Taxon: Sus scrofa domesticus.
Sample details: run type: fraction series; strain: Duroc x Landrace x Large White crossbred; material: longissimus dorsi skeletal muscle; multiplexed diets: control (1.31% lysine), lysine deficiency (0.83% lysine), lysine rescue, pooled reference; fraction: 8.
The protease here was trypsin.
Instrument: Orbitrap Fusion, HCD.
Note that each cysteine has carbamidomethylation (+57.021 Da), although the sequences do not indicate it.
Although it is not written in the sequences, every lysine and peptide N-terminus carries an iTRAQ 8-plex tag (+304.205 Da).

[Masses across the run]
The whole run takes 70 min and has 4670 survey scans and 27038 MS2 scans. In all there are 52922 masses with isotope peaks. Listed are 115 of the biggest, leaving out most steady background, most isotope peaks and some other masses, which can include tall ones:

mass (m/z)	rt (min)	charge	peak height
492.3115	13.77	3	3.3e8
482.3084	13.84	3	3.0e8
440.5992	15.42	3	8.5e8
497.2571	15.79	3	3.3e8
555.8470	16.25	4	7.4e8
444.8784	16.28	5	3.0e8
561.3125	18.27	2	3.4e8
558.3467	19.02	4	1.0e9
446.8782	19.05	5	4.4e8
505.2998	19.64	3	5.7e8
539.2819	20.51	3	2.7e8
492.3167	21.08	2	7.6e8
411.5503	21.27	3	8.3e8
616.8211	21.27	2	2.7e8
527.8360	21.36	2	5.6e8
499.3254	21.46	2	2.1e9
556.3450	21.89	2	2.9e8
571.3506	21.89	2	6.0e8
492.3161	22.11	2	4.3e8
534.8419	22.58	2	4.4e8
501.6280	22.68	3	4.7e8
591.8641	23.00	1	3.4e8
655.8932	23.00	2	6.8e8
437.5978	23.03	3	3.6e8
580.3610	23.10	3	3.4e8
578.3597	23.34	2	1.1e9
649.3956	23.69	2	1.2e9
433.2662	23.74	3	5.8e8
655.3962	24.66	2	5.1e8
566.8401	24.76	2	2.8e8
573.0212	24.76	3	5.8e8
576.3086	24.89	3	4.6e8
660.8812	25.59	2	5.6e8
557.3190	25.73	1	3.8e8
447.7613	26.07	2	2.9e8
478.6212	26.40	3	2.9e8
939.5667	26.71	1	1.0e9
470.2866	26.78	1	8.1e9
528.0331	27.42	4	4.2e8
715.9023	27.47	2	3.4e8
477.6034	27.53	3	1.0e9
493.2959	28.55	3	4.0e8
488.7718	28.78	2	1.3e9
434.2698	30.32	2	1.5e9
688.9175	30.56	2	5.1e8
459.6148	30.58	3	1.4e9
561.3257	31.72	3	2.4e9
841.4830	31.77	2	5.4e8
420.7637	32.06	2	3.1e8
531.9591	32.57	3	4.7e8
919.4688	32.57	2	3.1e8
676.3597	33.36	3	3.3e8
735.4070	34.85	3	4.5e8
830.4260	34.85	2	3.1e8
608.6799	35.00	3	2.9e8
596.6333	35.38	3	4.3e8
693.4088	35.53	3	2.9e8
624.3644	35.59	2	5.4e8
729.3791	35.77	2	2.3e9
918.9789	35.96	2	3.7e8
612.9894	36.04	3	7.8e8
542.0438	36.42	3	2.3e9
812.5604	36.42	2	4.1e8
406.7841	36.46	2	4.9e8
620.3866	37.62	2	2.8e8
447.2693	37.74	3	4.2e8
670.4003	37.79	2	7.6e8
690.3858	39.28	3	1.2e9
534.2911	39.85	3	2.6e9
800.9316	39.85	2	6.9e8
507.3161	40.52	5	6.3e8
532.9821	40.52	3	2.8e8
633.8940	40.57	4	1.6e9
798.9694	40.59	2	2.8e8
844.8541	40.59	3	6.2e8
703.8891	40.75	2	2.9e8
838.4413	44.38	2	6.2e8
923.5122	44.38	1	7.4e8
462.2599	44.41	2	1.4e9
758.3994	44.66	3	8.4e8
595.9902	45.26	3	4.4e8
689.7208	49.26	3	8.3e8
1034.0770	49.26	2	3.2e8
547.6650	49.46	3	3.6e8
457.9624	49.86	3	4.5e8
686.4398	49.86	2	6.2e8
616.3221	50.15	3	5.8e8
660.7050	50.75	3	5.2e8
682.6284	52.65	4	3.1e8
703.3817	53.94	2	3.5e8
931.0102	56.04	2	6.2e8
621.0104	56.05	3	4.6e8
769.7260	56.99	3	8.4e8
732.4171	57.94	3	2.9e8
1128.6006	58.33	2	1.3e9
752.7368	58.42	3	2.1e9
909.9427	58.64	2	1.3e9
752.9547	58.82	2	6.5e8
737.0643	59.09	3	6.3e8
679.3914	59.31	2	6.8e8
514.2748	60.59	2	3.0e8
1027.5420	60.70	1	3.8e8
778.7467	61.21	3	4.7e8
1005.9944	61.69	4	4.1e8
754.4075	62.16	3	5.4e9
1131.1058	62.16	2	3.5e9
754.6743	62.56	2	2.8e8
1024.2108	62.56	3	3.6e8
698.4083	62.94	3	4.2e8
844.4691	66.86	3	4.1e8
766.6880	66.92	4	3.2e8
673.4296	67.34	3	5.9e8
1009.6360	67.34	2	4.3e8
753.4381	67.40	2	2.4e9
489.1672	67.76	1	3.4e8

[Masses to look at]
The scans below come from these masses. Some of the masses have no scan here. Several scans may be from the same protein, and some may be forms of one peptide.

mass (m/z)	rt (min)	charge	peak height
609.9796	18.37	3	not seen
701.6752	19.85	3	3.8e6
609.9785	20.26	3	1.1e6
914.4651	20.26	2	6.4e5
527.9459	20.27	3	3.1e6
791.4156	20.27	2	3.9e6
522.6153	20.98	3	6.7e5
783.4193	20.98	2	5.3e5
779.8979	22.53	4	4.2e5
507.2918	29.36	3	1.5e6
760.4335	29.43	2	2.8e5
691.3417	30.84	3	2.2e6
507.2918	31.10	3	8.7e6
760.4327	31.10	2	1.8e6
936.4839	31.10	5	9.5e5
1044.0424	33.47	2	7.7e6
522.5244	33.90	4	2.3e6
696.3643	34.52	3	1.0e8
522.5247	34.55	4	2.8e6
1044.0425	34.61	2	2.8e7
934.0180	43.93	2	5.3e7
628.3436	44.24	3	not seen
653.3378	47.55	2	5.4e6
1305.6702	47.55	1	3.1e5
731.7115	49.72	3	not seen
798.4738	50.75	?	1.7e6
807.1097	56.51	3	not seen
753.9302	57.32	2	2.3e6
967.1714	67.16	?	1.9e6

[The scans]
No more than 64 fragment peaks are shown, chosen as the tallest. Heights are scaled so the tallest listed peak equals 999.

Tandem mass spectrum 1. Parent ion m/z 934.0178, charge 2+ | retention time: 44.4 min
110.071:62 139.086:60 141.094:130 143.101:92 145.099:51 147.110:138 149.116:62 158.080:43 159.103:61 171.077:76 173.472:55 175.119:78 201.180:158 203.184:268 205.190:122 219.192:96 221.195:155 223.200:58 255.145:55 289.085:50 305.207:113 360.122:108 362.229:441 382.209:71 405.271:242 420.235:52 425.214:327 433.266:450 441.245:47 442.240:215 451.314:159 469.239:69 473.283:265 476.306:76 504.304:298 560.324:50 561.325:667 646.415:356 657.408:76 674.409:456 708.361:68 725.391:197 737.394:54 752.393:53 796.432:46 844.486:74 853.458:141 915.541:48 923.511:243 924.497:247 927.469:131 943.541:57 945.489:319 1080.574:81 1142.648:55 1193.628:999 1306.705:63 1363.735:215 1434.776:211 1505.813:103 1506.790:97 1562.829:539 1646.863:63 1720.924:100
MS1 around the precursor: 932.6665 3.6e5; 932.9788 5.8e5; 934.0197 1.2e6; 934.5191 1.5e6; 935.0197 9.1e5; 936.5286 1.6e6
Suggested sequence: GAAGLP(ox)GVAGAP(ox)GLP(ox)GPR
Probability: 0.75
Labelled peaks:
mz,ion
175.119,y1
442.240,y4
725.391,y7
796.432,y8
853.458,y9
924.497,y10
1080.574,y12
1193.628,y13
1306.705,y14
1363.735,y15
1434.776,y16
1505.813,y17
362.229,b1
433.266,b2
504.304,b3
561.325,b4
674.409,b5
844.486,b7
943.541,b8
1142.648,b11
255.145,y2-NH3
425.214,y4-NH3
708.361,y7-NH3
405.271,a2
476.306,a3
646.415,a5
171.077,int. P(ox)G
469.239,int. P(ox)GVAGA

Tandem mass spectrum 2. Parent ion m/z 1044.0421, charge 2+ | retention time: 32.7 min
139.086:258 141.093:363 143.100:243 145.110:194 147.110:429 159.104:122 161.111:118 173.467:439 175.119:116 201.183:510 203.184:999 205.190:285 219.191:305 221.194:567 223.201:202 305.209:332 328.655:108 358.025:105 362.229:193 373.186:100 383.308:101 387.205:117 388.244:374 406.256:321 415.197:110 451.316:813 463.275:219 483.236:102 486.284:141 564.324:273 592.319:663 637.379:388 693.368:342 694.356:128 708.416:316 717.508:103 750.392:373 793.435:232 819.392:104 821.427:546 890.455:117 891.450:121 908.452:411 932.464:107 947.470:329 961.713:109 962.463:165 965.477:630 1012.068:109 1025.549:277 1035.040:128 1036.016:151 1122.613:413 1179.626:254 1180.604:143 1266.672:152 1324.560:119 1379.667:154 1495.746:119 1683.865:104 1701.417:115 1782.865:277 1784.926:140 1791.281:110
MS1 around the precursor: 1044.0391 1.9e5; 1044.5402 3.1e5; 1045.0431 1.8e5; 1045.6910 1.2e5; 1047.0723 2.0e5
Suggested sequence: TGETGASGPP(ox)GFAGEK
Probability: 0.70
Labelled peaks:
mz,ion
451.316,y1
637.379,y3
708.416,y4
1025.549,y7
1122.613,y8
1179.626,y9
1266.672,y10
1495.746,y13
406.256,b1
463.275,b2
592.319,b3
693.368,b4
750.392,b5
821.427,b6
908.452,b7
965.477,b8
1379.667,b12
890.455,b7-H2O
947.470,b8-H2O
564.324,a3
793.435,a6
1035.040,parent-H2O++
415.197,int. PP(ox)GF
305.209,whole tag
891.450,b7-H2O 13C

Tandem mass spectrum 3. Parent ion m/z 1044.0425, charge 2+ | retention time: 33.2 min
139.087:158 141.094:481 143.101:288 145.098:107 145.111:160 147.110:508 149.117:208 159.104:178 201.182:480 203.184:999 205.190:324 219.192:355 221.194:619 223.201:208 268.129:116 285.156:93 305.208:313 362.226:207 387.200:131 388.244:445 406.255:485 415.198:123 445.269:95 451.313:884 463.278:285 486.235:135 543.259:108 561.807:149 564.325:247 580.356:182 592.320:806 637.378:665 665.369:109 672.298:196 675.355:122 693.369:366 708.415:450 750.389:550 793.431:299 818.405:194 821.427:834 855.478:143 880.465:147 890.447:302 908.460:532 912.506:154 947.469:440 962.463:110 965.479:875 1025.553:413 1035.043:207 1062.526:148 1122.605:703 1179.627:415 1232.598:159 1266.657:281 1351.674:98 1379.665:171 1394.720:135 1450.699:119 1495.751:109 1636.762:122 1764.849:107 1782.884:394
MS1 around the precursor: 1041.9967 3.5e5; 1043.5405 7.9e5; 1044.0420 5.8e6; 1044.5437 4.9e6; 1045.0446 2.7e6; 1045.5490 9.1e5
Suggested sequence: TGETGASGPP(ox)GFAGEK
Probability: 0.90
Labelled peaks:
mz,ion
451.313,y1
580.356,y2
637.378,y3
708.415,y4
855.478,y5
912.506,y6
1025.553,y7
1122.605,y8
561.807,y8++
1179.627,y9
1266.657,y10
1394.720,y12
1495.751,y13
406.255,b1
463.278,b2
592.320,b3
693.369,b4
750.389,b5
821.427,b6
908.460,b7
965.479,b8
1062.526,b9
1232.598,b11
1379.665,b12
1450.699,b13
1636.762,b15
445.269,b2-H2O
675.355,b4-H2O
890.447,b7-H2O
947.469,b8-H2O
564.325,a3
665.369,a4
793.431,a6
880.465,a7
1351.674,a12
1035.043,parent-H2O++
268.129,int. GPP(ox)
415.198,int. PP(ox)GF
486.235,int. PP(ox)GFA

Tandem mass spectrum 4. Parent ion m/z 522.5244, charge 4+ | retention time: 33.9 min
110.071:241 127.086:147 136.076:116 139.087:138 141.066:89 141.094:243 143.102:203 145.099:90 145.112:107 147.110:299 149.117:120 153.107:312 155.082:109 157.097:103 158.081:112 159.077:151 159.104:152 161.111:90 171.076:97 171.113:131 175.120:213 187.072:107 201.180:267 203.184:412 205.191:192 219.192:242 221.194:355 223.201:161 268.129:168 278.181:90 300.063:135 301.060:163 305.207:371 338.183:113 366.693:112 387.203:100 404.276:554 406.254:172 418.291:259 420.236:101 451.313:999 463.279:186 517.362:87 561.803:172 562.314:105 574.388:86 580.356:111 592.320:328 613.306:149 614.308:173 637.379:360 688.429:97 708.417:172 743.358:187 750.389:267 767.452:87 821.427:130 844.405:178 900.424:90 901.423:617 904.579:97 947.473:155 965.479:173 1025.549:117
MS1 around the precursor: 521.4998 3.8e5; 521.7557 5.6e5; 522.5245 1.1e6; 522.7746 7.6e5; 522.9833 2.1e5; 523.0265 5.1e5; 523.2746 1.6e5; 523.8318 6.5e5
The same neutral mass as scan 3, in a different charge state. Recurring here: scan 3's b6, b8, y1, y2, y3, y4, y7 and y8++.
Suggested sequence: TGETGASGPP(ox)GFAGEK
Probability: 0.70
Labelled peaks:
mz,ion
451.313,y1
580.356,y2
637.379,y3
708.417,y4
1025.549,y7
561.803,y8++
406.254,b1
463.279,b2
592.320,b3
750.389,b5
821.427,b6
965.479,b8
947.473,b8-H2O
268.129,int. GPP(ox)

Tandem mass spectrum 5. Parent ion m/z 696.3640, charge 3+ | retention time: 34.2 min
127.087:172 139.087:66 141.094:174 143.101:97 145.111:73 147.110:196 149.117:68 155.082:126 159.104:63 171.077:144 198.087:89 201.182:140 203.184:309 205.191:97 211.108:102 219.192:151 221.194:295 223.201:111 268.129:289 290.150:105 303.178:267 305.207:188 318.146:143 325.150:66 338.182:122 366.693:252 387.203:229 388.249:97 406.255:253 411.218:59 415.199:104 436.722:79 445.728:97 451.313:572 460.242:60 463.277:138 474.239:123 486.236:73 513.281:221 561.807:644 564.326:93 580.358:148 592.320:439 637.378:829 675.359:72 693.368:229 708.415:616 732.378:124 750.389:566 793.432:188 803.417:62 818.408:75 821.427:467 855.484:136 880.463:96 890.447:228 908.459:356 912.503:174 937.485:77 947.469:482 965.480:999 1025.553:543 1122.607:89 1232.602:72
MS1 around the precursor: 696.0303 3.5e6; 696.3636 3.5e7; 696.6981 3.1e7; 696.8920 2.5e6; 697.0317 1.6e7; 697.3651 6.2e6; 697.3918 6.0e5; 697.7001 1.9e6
Same neutral mass as scan 3, at another charge. Recurring here: that scan's y2, y3, y4, y5, y6, y7, y8 and y8++.
Suggested sequence: TGETGASGPP(ox)GFAGEK
Probability: 0.90
Labelled peaks:
mz,ion
451.313,y1
580.358,y2
637.378,y3
708.415,y4
855.484,y5
912.503,y6
1025.553,y7
513.281,y7++
1122.607,y8
561.807,y8++
406.255,b1
463.277,b2
592.320,b3
693.368,b4
750.389,b5
821.427,b6
908.459,b7
965.480,b8
1232.602,b11
675.359,b4-H2O
732.378,b5-H2O
803.417,b6-H2O
890.447,b7-H2O
947.469,b8-H2O
564.326,a3
793.432,a6
880.463,a7
937.485,a8
127.087,int. GP-CO
155.082,int. GP
171.077,int. P(ox)G
211.108,int. PP(ox)
268.129,int. GPP(ox)
318.146,int. P(ox)GF
325.150,int. GPP(ox)G
486.236,int. PP(ox)GFA

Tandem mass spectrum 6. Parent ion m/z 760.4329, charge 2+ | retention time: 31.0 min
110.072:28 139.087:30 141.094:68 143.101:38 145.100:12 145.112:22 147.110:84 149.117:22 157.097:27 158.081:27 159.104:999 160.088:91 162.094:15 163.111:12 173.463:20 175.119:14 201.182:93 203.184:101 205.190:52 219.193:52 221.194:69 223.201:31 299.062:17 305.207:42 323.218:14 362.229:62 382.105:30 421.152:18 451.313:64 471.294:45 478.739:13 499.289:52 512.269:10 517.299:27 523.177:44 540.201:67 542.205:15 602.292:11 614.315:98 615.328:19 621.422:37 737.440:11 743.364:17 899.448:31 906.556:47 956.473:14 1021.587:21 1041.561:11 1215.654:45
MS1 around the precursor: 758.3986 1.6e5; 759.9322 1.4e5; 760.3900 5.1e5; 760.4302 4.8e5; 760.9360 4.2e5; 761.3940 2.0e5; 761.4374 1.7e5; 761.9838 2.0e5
Suggested sequence: GHN(deam)GLDGLK
Probability: 0.99
Labelled peaks:
mz,ion
451.313,y1
621.422,y3
906.556,y6
1021.587,y7
362.229,b1
499.289,b2
614.315,b3
899.448,b6
956.473,b7
478.739,b7++
471.294,a2
110.072,immonium H

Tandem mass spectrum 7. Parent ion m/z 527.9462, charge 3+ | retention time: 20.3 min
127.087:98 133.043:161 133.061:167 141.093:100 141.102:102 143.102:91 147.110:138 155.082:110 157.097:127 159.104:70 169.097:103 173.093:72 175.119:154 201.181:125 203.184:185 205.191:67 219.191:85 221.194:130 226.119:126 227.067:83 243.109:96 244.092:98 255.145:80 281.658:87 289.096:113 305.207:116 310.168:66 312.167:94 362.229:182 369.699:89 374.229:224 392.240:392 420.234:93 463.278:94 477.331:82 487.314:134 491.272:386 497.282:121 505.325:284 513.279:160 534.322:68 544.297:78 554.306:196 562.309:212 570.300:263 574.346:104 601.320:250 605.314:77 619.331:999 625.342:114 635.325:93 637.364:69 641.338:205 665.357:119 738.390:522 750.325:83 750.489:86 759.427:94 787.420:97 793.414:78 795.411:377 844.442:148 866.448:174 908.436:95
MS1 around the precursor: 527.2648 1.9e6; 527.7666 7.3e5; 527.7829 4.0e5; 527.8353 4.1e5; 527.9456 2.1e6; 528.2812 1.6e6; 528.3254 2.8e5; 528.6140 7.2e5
Suggested sequence: GEAGPAGPAGP(ox)AGPR
Probability: 0.45
Other candidates: GEAGPAGP(ox)AGPAGPR, 0.25
The site of the modification is ambiguous.
Labelled peaks under the best match:
mz,ion
175.119,y1
513.279,y5
570.300,y6
641.338,y7
738.390,y8
369.699,y8++
795.411,y9
866.448,y10
362.229,b1
491.272,b2
562.309,b3
619.331,b4
787.420,b6
844.442,b7
255.145,y2-NH3
312.167,y3-NH3
544.297,b3-H2O
601.320,b4-H2O
463.278,a2
534.322,a3
759.427,a6
127.087,int. GP-CO
141.102,int. PA-CO
155.082,int. GP
169.097,int. PA
226.119,int. AGP

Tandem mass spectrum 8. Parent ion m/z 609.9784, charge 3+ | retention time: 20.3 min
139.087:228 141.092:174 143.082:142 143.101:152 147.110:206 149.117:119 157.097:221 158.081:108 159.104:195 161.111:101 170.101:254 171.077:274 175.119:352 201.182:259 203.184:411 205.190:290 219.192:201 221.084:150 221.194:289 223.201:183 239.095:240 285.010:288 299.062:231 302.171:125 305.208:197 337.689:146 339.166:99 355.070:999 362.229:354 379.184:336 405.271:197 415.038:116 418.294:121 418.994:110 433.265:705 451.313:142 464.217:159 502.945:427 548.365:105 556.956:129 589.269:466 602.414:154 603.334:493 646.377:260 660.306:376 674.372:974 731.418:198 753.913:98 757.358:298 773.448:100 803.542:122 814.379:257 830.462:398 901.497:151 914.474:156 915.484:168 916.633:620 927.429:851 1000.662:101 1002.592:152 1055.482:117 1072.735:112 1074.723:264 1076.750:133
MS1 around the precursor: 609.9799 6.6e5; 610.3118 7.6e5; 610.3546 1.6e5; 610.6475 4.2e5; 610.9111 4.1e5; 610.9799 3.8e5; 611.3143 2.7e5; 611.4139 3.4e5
Suggested sequence: GAP(ox)GAVGAP(ox)GPAGANGDR
Probability: 0.75
Labelled peaks:
mz,ion
175.119,y1
589.269,y6
660.306,y7
757.358,y8
379.184,y8++
814.379,y9
927.429,y10
464.217,y10++
1055.482,y12
362.229,b1
433.265,b2
603.334,b4
674.372,b5
773.448,b6
830.462,b7
901.497,b8
405.271,a2
646.377,a5
339.166,int. AP(ox)GP

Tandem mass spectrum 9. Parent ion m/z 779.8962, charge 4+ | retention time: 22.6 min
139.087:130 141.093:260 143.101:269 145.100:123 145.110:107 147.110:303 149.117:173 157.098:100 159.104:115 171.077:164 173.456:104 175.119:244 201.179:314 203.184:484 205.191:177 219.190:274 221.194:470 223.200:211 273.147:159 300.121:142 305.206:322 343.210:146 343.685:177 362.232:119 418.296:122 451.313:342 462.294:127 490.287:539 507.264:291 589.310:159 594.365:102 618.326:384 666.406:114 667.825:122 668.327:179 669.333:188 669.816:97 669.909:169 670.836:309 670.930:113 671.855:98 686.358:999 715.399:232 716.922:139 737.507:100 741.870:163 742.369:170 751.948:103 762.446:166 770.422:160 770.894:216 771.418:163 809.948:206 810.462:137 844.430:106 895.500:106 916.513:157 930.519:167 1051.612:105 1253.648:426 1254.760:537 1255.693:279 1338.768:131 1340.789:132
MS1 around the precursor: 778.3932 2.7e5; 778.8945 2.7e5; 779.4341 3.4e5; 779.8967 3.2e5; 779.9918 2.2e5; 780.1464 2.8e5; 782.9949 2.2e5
Suggested sequence: unidentified

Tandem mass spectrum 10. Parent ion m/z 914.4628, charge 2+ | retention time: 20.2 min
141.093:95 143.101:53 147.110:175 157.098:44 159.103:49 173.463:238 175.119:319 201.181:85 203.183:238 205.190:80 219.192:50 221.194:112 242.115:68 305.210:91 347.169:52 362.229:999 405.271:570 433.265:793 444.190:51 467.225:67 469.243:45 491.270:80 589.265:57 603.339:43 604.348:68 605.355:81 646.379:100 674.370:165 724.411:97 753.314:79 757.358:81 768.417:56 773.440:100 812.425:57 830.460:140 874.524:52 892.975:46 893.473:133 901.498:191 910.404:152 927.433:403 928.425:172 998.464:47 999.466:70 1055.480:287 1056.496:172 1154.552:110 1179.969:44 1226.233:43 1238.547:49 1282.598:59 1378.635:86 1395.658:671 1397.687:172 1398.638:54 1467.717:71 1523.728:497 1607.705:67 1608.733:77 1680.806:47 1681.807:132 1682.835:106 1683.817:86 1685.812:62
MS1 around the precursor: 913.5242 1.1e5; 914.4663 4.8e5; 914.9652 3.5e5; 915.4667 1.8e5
Suggested sequence: GAP(ox)GAVGAP(ox)GPAGANGDR
Probability: 0.75
Labelled peaks:
mz,ion
175.119,y1
347.169,y3
589.265,y6
757.358,y8
927.433,y10
998.464,y11
1055.480,y12
1154.552,y13
1282.598,y15
1395.658,y16
362.229,b1
433.265,b2
603.339,b4
674.370,b5
773.440,b6
830.460,b7
901.498,b8
444.190,y4-NH3
910.404,y10-NH3
1378.635,y16-NH3
405.271,a2
646.379,a5
157.098,int. VG
467.225,int. P(ox)GPAGA
305.210,whole tag

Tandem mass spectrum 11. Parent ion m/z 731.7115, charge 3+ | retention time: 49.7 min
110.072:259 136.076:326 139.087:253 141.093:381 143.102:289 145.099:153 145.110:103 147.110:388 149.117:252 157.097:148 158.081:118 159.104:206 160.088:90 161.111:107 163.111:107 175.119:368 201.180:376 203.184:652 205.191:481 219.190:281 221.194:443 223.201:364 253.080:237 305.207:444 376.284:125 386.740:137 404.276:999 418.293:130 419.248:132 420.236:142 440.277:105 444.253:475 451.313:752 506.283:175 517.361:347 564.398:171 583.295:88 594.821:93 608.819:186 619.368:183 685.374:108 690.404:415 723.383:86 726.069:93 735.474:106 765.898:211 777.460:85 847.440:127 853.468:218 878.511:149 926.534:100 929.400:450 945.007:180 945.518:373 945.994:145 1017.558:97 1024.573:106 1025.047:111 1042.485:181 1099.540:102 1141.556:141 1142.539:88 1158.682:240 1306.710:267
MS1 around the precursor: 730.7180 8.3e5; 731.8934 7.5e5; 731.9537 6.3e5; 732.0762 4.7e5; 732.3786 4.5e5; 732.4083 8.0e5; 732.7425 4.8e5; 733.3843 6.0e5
Suggested sequence: NSIAYMDEETGNLK
Probability: 0.99
Labelled peaks:
mz,ion
451.313,y1
564.398,y2
735.474,y4
419.248,b1
506.283,b2
619.368,b3
690.404,b4
853.468,b5
1099.540,b7
136.076,immonium Y

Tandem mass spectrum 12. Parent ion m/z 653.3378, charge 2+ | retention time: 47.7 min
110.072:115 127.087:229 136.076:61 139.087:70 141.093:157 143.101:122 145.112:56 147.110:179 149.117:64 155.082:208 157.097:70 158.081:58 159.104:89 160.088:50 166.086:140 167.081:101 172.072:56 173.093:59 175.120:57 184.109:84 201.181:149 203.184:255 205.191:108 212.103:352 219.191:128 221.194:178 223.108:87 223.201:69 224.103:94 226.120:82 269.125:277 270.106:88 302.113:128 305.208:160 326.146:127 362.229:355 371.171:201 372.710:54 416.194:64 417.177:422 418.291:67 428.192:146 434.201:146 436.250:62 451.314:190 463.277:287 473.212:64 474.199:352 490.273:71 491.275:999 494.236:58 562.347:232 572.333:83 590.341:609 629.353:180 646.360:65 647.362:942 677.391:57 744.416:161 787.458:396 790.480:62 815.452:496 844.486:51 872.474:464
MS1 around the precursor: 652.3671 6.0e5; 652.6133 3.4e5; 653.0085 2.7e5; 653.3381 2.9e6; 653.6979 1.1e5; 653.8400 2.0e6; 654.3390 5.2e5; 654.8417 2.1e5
Suggested sequence: GEVGPAGPNGF
Probability: 0.99
Labelled peaks:
mz,ion
166.086,y1
223.108,y2
434.201,y4
362.229,b1
491.275,b2
590.341,b3
647.362,b4
744.416,b5
815.452,b6
872.474,b7
416.194,y4-H2O
417.177,y4-NH3
474.199,y5-NH3
572.333,b3-H2O
629.353,b4-H2O
463.277,a2
562.347,a3
787.458,a6
127.087,int. GP-CO
155.082,int. GP
157.097,int. VG
172.072,int. NG
184.109,int. PN-CO
212.103,int. PN
226.120,int. GPA
269.125,int. GPN
326.146,int. GPNG
494.236,int. PAGPNG

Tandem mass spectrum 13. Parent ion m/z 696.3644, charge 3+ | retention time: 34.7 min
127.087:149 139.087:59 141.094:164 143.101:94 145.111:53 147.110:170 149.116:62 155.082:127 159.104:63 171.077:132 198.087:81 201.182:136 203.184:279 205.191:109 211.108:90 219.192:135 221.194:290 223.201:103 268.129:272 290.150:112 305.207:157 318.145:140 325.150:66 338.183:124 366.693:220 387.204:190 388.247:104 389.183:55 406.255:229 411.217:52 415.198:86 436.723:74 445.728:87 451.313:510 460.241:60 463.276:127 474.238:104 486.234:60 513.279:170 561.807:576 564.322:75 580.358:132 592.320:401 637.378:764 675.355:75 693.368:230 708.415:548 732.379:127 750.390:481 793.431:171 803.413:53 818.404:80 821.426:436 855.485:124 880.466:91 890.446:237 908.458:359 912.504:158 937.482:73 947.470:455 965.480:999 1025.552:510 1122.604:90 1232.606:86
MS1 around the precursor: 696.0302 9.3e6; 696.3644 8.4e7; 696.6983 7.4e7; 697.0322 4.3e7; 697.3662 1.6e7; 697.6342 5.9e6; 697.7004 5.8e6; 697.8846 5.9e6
The same neutral mass as scan 3, at another charge. The peaks in common include scan 3's y2, y3, y4, y5, y6, y7, y8 and y8++.
Suggested sequence: TGETGASGPP(ox)GFAGEK
Probability: 0.90
Labelled peaks:
mz,ion
451.313,y1
580.358,y2
637.378,y3
708.415,y4
855.485,y5
912.504,y6
1025.552,y7
513.279,y7++
1122.604,y8
561.807,y8++
406.255,b1
463.276,b2
592.320,b3
693.368,b4
750.390,b5
821.426,b6
908.458,b7
965.480,b8
1232.606,b11
675.355,b4-H2O
732.379,b5-H2O
803.413,b6-H2O
890.446,b7-H2O
947.470,b8-H2O
564.322,a3
793.431,a6
880.466,a7
937.482,a8
127.087,int. GP-CO
155.082,int. GP
171.077,int. P(ox)G
211.108,int. PP(ox)
268.129,int. GPP(ox)
318.145,int. P(ox)GF
325.150,int. GPP(ox)G
415.198,int. PP(ox)GF
486.234,int. PP(ox)GFA

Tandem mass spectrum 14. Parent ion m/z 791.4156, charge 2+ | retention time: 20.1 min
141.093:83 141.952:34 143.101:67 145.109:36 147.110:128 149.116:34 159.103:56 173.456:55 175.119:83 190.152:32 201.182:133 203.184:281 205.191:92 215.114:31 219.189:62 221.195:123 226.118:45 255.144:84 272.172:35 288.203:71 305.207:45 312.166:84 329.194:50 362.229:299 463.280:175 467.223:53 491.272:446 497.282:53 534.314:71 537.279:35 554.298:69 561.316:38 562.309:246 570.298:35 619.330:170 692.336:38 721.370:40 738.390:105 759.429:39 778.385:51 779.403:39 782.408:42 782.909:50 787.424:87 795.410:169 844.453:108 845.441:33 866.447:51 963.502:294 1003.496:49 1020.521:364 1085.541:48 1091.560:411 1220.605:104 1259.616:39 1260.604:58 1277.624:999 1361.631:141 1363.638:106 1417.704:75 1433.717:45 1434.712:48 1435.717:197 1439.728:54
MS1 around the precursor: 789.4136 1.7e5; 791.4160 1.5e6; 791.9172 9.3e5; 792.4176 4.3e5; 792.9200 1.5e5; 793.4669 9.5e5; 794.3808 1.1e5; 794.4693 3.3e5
Suggested sequence: GEAGPAGP(ox)AGPAGPR
Probability: 0.75
Labelled peaks:
mz,ion
175.119,y1
272.172,y2
329.194,y3
497.282,y5
554.298,y6
738.390,y8
795.410,y9
866.447,y10
963.502,y11
1020.521,y12
1091.560,y13
1220.605,y14
362.229,b1
491.272,b2
562.309,b3
619.330,b4
787.424,b6
844.453,b7
1085.541,b10
255.144,y2-NH3
312.166,y3-NH3
537.279,y6-NH3
721.370,y8-NH3
778.385,y9-NH3
1003.496,y12-NH3
463.280,a2
534.314,a3
759.429,a6
782.408,parent-H2O++
782.909,parent-NH3++
226.118,int. AGP
467.223,int. PAGP(ox)AG

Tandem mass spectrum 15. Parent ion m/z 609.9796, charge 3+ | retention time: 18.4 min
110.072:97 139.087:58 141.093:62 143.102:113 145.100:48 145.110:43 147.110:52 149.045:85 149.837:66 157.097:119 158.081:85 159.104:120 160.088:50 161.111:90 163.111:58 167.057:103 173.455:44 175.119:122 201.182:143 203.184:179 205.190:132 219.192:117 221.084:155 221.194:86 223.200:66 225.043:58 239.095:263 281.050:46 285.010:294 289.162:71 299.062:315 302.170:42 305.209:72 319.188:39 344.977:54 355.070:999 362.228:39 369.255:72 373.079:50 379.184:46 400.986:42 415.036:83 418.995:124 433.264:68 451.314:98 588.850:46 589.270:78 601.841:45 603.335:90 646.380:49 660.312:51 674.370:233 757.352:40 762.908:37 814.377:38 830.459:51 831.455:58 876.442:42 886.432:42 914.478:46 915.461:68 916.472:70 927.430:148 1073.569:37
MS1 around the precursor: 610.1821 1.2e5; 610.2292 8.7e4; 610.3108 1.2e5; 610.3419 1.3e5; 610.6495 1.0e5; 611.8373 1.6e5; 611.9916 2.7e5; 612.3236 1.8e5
Suggested sequence: GAP(ox)GAVGAP(ox)GPAGANGDR
Probability: 0.75
Labelled peaks:
mz,ion
175.119,y1
589.270,y6
660.312,y7
757.352,y8
379.184,y8++
814.377,y9
927.430,y10
362.228,b1
433.264,b2
603.335,b4
674.370,b5
830.459,b7
646.380,a5
305.209,whole tag

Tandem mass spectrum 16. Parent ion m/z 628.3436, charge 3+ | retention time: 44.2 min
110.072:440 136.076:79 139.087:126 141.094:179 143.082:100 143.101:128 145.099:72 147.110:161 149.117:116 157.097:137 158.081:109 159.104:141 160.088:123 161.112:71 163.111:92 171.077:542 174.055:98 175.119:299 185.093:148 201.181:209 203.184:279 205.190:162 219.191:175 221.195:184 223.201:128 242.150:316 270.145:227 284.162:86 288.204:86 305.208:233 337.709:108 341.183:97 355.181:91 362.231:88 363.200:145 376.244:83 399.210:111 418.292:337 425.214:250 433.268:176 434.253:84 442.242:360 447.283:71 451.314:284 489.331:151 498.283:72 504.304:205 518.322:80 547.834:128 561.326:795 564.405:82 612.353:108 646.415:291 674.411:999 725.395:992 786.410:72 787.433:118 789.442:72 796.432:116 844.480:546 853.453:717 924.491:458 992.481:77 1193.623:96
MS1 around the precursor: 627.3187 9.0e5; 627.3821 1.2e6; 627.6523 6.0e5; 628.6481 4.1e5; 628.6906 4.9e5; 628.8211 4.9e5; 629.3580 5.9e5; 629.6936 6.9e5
Suggested sequence: unidentified

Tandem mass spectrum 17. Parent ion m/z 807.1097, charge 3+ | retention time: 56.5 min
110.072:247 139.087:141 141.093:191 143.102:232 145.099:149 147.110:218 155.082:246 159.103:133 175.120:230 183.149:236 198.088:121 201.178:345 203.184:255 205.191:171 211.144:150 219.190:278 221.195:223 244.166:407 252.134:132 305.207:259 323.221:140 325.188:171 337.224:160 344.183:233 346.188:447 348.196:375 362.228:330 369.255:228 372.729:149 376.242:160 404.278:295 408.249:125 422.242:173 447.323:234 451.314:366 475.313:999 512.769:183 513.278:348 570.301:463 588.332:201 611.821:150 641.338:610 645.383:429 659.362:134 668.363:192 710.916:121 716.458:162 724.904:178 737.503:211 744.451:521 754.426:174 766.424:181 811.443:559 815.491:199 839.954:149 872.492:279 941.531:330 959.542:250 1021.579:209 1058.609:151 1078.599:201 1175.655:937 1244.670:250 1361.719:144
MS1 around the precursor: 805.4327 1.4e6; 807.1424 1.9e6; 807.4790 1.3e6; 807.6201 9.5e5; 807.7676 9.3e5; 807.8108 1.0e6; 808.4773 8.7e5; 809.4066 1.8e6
Suggested sequence: GLP(ox)GVAGSVGEPGPLGIAGPP(ox)GAR
Probability: 0.70
Labelled peaks:
mz,ion
175.120,y1
513.278,y5
570.301,y6
641.338,y7
754.426,y8
811.443,y9
1021.579,y11
1078.599,y12
1175.655,y13
588.332,y13++
1361.719,y15
362.228,b1
475.313,b2
645.383,b4
744.451,b5
815.491,b6
959.542,b8
1058.609,b9
1244.670,b11
941.531,b8-H2O
447.323,a2
716.458,a5
155.082,int. PG
183.149,int. PL-CO
211.144,int. PL
252.134,int. PGP
325.188,int. GPLG
422.242,int. PGPLG

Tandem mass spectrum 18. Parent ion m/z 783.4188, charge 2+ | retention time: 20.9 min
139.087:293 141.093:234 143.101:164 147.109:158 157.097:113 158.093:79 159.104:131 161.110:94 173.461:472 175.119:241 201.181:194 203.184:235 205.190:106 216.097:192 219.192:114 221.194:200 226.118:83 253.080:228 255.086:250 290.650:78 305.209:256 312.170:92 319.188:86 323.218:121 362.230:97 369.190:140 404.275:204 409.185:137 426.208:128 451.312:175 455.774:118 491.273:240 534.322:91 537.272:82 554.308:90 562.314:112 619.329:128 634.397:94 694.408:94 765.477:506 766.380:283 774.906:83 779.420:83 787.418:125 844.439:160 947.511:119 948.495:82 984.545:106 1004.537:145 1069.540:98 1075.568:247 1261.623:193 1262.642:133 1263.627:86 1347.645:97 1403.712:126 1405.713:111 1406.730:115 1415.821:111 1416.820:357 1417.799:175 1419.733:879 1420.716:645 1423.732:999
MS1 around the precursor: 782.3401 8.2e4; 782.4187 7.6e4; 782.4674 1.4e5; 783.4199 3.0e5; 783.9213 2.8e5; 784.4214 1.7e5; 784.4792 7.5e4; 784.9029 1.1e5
Suggested sequence: GEAGPAGPAGPAGPR
Probability: 0.99
Labelled peaks:
mz,ion
175.119,y1
554.308,y6
779.420,y9
947.511,y11
1004.537,y12
1075.568,y13
362.230,b1
491.273,b2
562.314,b3
619.329,b4
787.418,b6
844.439,b7
1069.540,b10
158.093,y1-NH3
312.170,y3-NH3
537.272,y6-NH3
534.322,a3
774.906,parent-NH3++

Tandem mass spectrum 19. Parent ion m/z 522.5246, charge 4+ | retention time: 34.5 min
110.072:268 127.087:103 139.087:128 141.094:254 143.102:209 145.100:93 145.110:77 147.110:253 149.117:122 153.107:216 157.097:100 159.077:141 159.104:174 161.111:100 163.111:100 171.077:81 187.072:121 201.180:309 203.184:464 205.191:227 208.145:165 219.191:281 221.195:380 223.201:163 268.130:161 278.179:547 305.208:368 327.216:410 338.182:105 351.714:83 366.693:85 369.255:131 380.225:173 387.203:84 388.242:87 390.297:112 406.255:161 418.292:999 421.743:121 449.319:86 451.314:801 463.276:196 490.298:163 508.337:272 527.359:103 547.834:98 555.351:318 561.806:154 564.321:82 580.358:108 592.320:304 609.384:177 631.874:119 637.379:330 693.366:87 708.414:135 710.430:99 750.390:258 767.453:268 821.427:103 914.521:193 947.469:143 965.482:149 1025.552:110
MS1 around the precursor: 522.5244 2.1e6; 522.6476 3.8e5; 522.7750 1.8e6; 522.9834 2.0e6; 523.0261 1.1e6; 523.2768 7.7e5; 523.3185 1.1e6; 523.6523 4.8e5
Same neutral mass as scan 5, at another charge and at about the same time. Recurring here: that scan's b6, b8, y1, y2, y3, y4, y7 and y8++.
Suggested sequence: TGETGASGPP(ox)GFAGEK
Probability: 0.70
Labelled peaks:
mz,ion
451.314,y1
580.358,y2
637.379,y3
708.414,y4
1025.552,y7
561.806,y8++
406.255,b1
463.276,b2
592.320,b3
693.366,b4
750.390,b5
821.427,b6
965.482,b8
947.469,b8-H2O
564.321,a3
268.130,int. GPP(ox)

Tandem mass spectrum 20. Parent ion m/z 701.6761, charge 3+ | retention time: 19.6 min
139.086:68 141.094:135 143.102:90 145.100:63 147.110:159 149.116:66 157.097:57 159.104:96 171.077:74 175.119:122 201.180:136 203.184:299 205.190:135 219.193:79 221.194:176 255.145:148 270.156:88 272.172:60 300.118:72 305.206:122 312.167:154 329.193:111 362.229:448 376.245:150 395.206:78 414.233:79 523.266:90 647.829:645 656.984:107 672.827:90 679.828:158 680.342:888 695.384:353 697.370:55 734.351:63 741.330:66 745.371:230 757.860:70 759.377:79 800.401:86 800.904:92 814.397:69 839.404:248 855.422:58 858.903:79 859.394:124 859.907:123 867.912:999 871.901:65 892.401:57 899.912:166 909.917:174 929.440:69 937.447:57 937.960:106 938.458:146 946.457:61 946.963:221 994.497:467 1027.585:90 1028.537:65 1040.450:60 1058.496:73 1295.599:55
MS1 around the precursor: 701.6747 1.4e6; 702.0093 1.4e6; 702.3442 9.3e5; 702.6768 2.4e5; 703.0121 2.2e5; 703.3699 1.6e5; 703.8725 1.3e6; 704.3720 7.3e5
Suggested sequence: GPNGDSGRP(ox)GEP(ox)GLM(ox)GPR
Probability: 0.70
Labelled peaks:
mz,ion
175.119,y1
272.172,y2
329.193,y3
759.377,y7
1058.496,y10
679.828,y13++
362.229,b1
745.371,b5
523.266,b8++
672.827,b11++
757.860,b13++
814.397,b14++
255.145,y2-NH3
312.167,y3-NH3
695.384,y7-CH4SO
994.497,y10-CH4SO
647.829,y13-CH4SO++
680.342,parent-CH4SO+++

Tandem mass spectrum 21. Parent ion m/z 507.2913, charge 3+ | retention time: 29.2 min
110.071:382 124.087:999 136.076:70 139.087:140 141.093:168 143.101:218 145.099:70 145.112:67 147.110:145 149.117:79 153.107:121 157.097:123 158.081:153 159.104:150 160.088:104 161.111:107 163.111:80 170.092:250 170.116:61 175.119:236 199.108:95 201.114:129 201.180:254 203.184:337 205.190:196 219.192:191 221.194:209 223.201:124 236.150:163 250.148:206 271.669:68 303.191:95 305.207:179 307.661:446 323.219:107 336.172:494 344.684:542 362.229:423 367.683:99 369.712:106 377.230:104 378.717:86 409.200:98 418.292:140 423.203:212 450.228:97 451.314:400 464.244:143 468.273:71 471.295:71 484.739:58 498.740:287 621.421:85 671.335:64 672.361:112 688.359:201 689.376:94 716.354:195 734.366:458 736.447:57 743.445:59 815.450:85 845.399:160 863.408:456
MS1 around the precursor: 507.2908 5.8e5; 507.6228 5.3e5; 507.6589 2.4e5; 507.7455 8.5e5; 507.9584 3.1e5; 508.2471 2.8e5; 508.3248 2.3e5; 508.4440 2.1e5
Same neutral mass as scan 6, in a different charge state, but 2 min earlier. The peaks in common include scan 6's b1, y1 and y3.
Suggested sequence: GHN(deam)GLDGLK
Probability: 0.99
Labelled peaks:
mz,ion
451.314,y1
621.421,y3
736.447,y4
362.229,b1
250.148,b2++
307.661,b3++
671.335,b4
336.172,b4++
450.228,b6++
471.295,a2
110.071,immonium H

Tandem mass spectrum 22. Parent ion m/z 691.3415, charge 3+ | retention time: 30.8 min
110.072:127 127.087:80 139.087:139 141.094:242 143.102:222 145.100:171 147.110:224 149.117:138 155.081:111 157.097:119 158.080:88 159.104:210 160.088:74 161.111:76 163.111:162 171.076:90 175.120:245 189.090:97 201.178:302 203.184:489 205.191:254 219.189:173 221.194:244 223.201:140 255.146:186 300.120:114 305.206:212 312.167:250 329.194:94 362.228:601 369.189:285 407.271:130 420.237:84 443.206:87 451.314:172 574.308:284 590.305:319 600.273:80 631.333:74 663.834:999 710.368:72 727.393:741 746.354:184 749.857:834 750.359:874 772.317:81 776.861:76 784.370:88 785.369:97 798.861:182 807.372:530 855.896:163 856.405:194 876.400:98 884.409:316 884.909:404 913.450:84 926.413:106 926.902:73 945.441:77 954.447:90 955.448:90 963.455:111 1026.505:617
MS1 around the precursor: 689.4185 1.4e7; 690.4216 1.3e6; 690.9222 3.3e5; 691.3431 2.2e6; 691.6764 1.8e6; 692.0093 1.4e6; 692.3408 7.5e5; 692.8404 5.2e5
Suggested sequence: GPN(deam)GDSGRP(ox)GEPGLMGPR
Probability: 0.80
Labelled peaks:
mz,ion
175.120,y1
329.194,y3
727.393,y7
913.450,y9
1026.505,y10
663.834,y13++
749.857,y15++
807.372,y16++
855.896,y17++
362.228,b1
574.308,b3
631.333,b4
746.354,b5
750.359,b13++
255.146,y2-NH3
312.167,y3-NH3
443.206,y4-NH3
710.368,y7-NH3
798.861,y16-NH3++
600.273,b10-NH3++
127.087,int. PG-CO
155.081,int. PG
171.076,int. P(ox)G
300.120,int. P(ox)GE
856.405,y17++ 13C

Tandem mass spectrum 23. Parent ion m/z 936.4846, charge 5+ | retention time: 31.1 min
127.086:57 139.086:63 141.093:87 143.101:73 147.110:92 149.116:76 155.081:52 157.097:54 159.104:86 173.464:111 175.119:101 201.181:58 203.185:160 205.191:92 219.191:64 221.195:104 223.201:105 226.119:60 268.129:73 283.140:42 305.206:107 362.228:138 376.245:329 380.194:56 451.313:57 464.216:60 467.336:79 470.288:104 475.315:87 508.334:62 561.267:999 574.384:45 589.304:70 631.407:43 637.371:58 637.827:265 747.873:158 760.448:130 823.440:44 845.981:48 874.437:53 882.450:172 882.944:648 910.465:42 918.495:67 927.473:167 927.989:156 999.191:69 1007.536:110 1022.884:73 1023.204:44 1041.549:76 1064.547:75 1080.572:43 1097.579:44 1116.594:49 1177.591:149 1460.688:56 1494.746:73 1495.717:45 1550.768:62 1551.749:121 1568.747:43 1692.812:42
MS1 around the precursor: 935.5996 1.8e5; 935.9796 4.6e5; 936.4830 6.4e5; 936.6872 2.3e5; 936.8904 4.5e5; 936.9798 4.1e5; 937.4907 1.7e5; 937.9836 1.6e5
Suggested sequence: GLVGEP(ox)GP(ox)AGSKGESGNKGEP(ox)GAAGPQGPP(ox)GPSGEEGK
Probability: 0.30
Labelled peaks:
mz,ion
451.313,y1
508.334,y2
637.371,y3
823.440,y5
910.465,y6
1007.536,y7
1064.547,y8
1177.591,y9
589.304,y9++
637.827,y10++
1494.746,y26++
362.228,b1
475.315,b2
574.384,b3
631.407,b4
760.448,b5
845.981,b12++
918.495,b20+++
1041.549,b25+++
1116.594,b27+++
226.119,int. AGP
268.129,int. GPP(ox)
283.140,int. GPQ
380.194,int. PQGP

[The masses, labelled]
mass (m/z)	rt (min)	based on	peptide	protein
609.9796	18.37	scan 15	GAP(ox)GAVGAP(ox)GPAGANGDR (uncertain)	COL1A2, if the peptide is right
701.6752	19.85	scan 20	GPNGDSGRP(ox)GEP(ox)GLM(ox)GPR (uncertain)	COL1A2, if the peptide is right
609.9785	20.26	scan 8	GAP(ox)GAVGAP(ox)GPAGANGDR (uncertain)	COL1A2, if the peptide is right
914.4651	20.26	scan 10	GAP(ox)GAVGAP(ox)GPAGANGDR (uncertain)	COL1A2, if the peptide is right
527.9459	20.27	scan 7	GEAGPAGPAGP(ox)AGPR (only a guess)	COL1A2, if the peptide is right
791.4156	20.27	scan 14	GEAGPAGP(ox)AGPAGPR (uncertain)	COL1A2, if the peptide is right
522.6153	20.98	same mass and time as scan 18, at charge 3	GEAGPAGPAGPAGPR	COL1A2
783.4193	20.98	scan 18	GEAGPAGPAGPAGPR	COL1A2
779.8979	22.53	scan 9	unassigned	-
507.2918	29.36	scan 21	GHN(deam)GLDGLK	COL1A2
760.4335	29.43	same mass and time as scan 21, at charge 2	GHN(deam)GLDGLK	COL1A2
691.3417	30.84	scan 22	GPN(deam)GDSGRP(ox)GEPGLMGPR (uncertain)	COL1A2, if the peptide is right
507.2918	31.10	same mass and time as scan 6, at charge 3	GHN(deam)GLDGLK	COL1A2
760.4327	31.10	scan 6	GHN(deam)GLDGLK	COL1A2
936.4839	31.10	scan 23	GLVGEP(ox)GP(ox)AGSKGESGNKGEP(ox)GAAGPQGPP(ox)GPSGEEGK (only a guess)	COL1A2, if the peptide is right
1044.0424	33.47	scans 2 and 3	TGETGASGPP(ox)GFAGEK	COL1A2
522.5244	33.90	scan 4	TGETGASGPP(ox)GFAGEK (uncertain)	COL1A2, if the peptide is right
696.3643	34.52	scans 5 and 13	TGETGASGPP(ox)GFAGEK	COL1A2
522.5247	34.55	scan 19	TGETGASGPP(ox)GFAGEK (uncertain)	COL1A2, if the peptide is right
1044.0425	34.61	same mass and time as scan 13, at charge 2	TGETGASGPP(ox)GFAGEK	COL1A2
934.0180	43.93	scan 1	GAAGLP(ox)GVAGAP(ox)GLP(ox)GPR (uncertain)	COL1A2, if the peptide is right
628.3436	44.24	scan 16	unassigned	-
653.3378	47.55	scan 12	GEVGPAGPNGF	COL1A2
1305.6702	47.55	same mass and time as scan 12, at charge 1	GEVGPAGPNGF	COL1A2
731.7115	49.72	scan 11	NSIAYMDEETGNLK	COL1A2
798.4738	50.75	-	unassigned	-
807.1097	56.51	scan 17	GLP(ox)GVAGSVGEPGPLGIAGPP(ox)GAR (uncertain)	COL1A2, if the peptide is right
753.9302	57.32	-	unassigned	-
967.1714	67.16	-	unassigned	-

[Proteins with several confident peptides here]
- Scans 3, 5, 6, 11, 12, 13, 18 and 21: 5 peptides of Alpha2 chain of type I collagen (COL1A2, A0A1S7J1Y9). These scans cover residues 181-189, 694-708, 715-725, 831-846 and 1274-1287 of its 1366 residues. Scans 1, 2, 4, 7, 8, 10, 14, 15, 17, 19, 20, 22 and 23 may belong here too.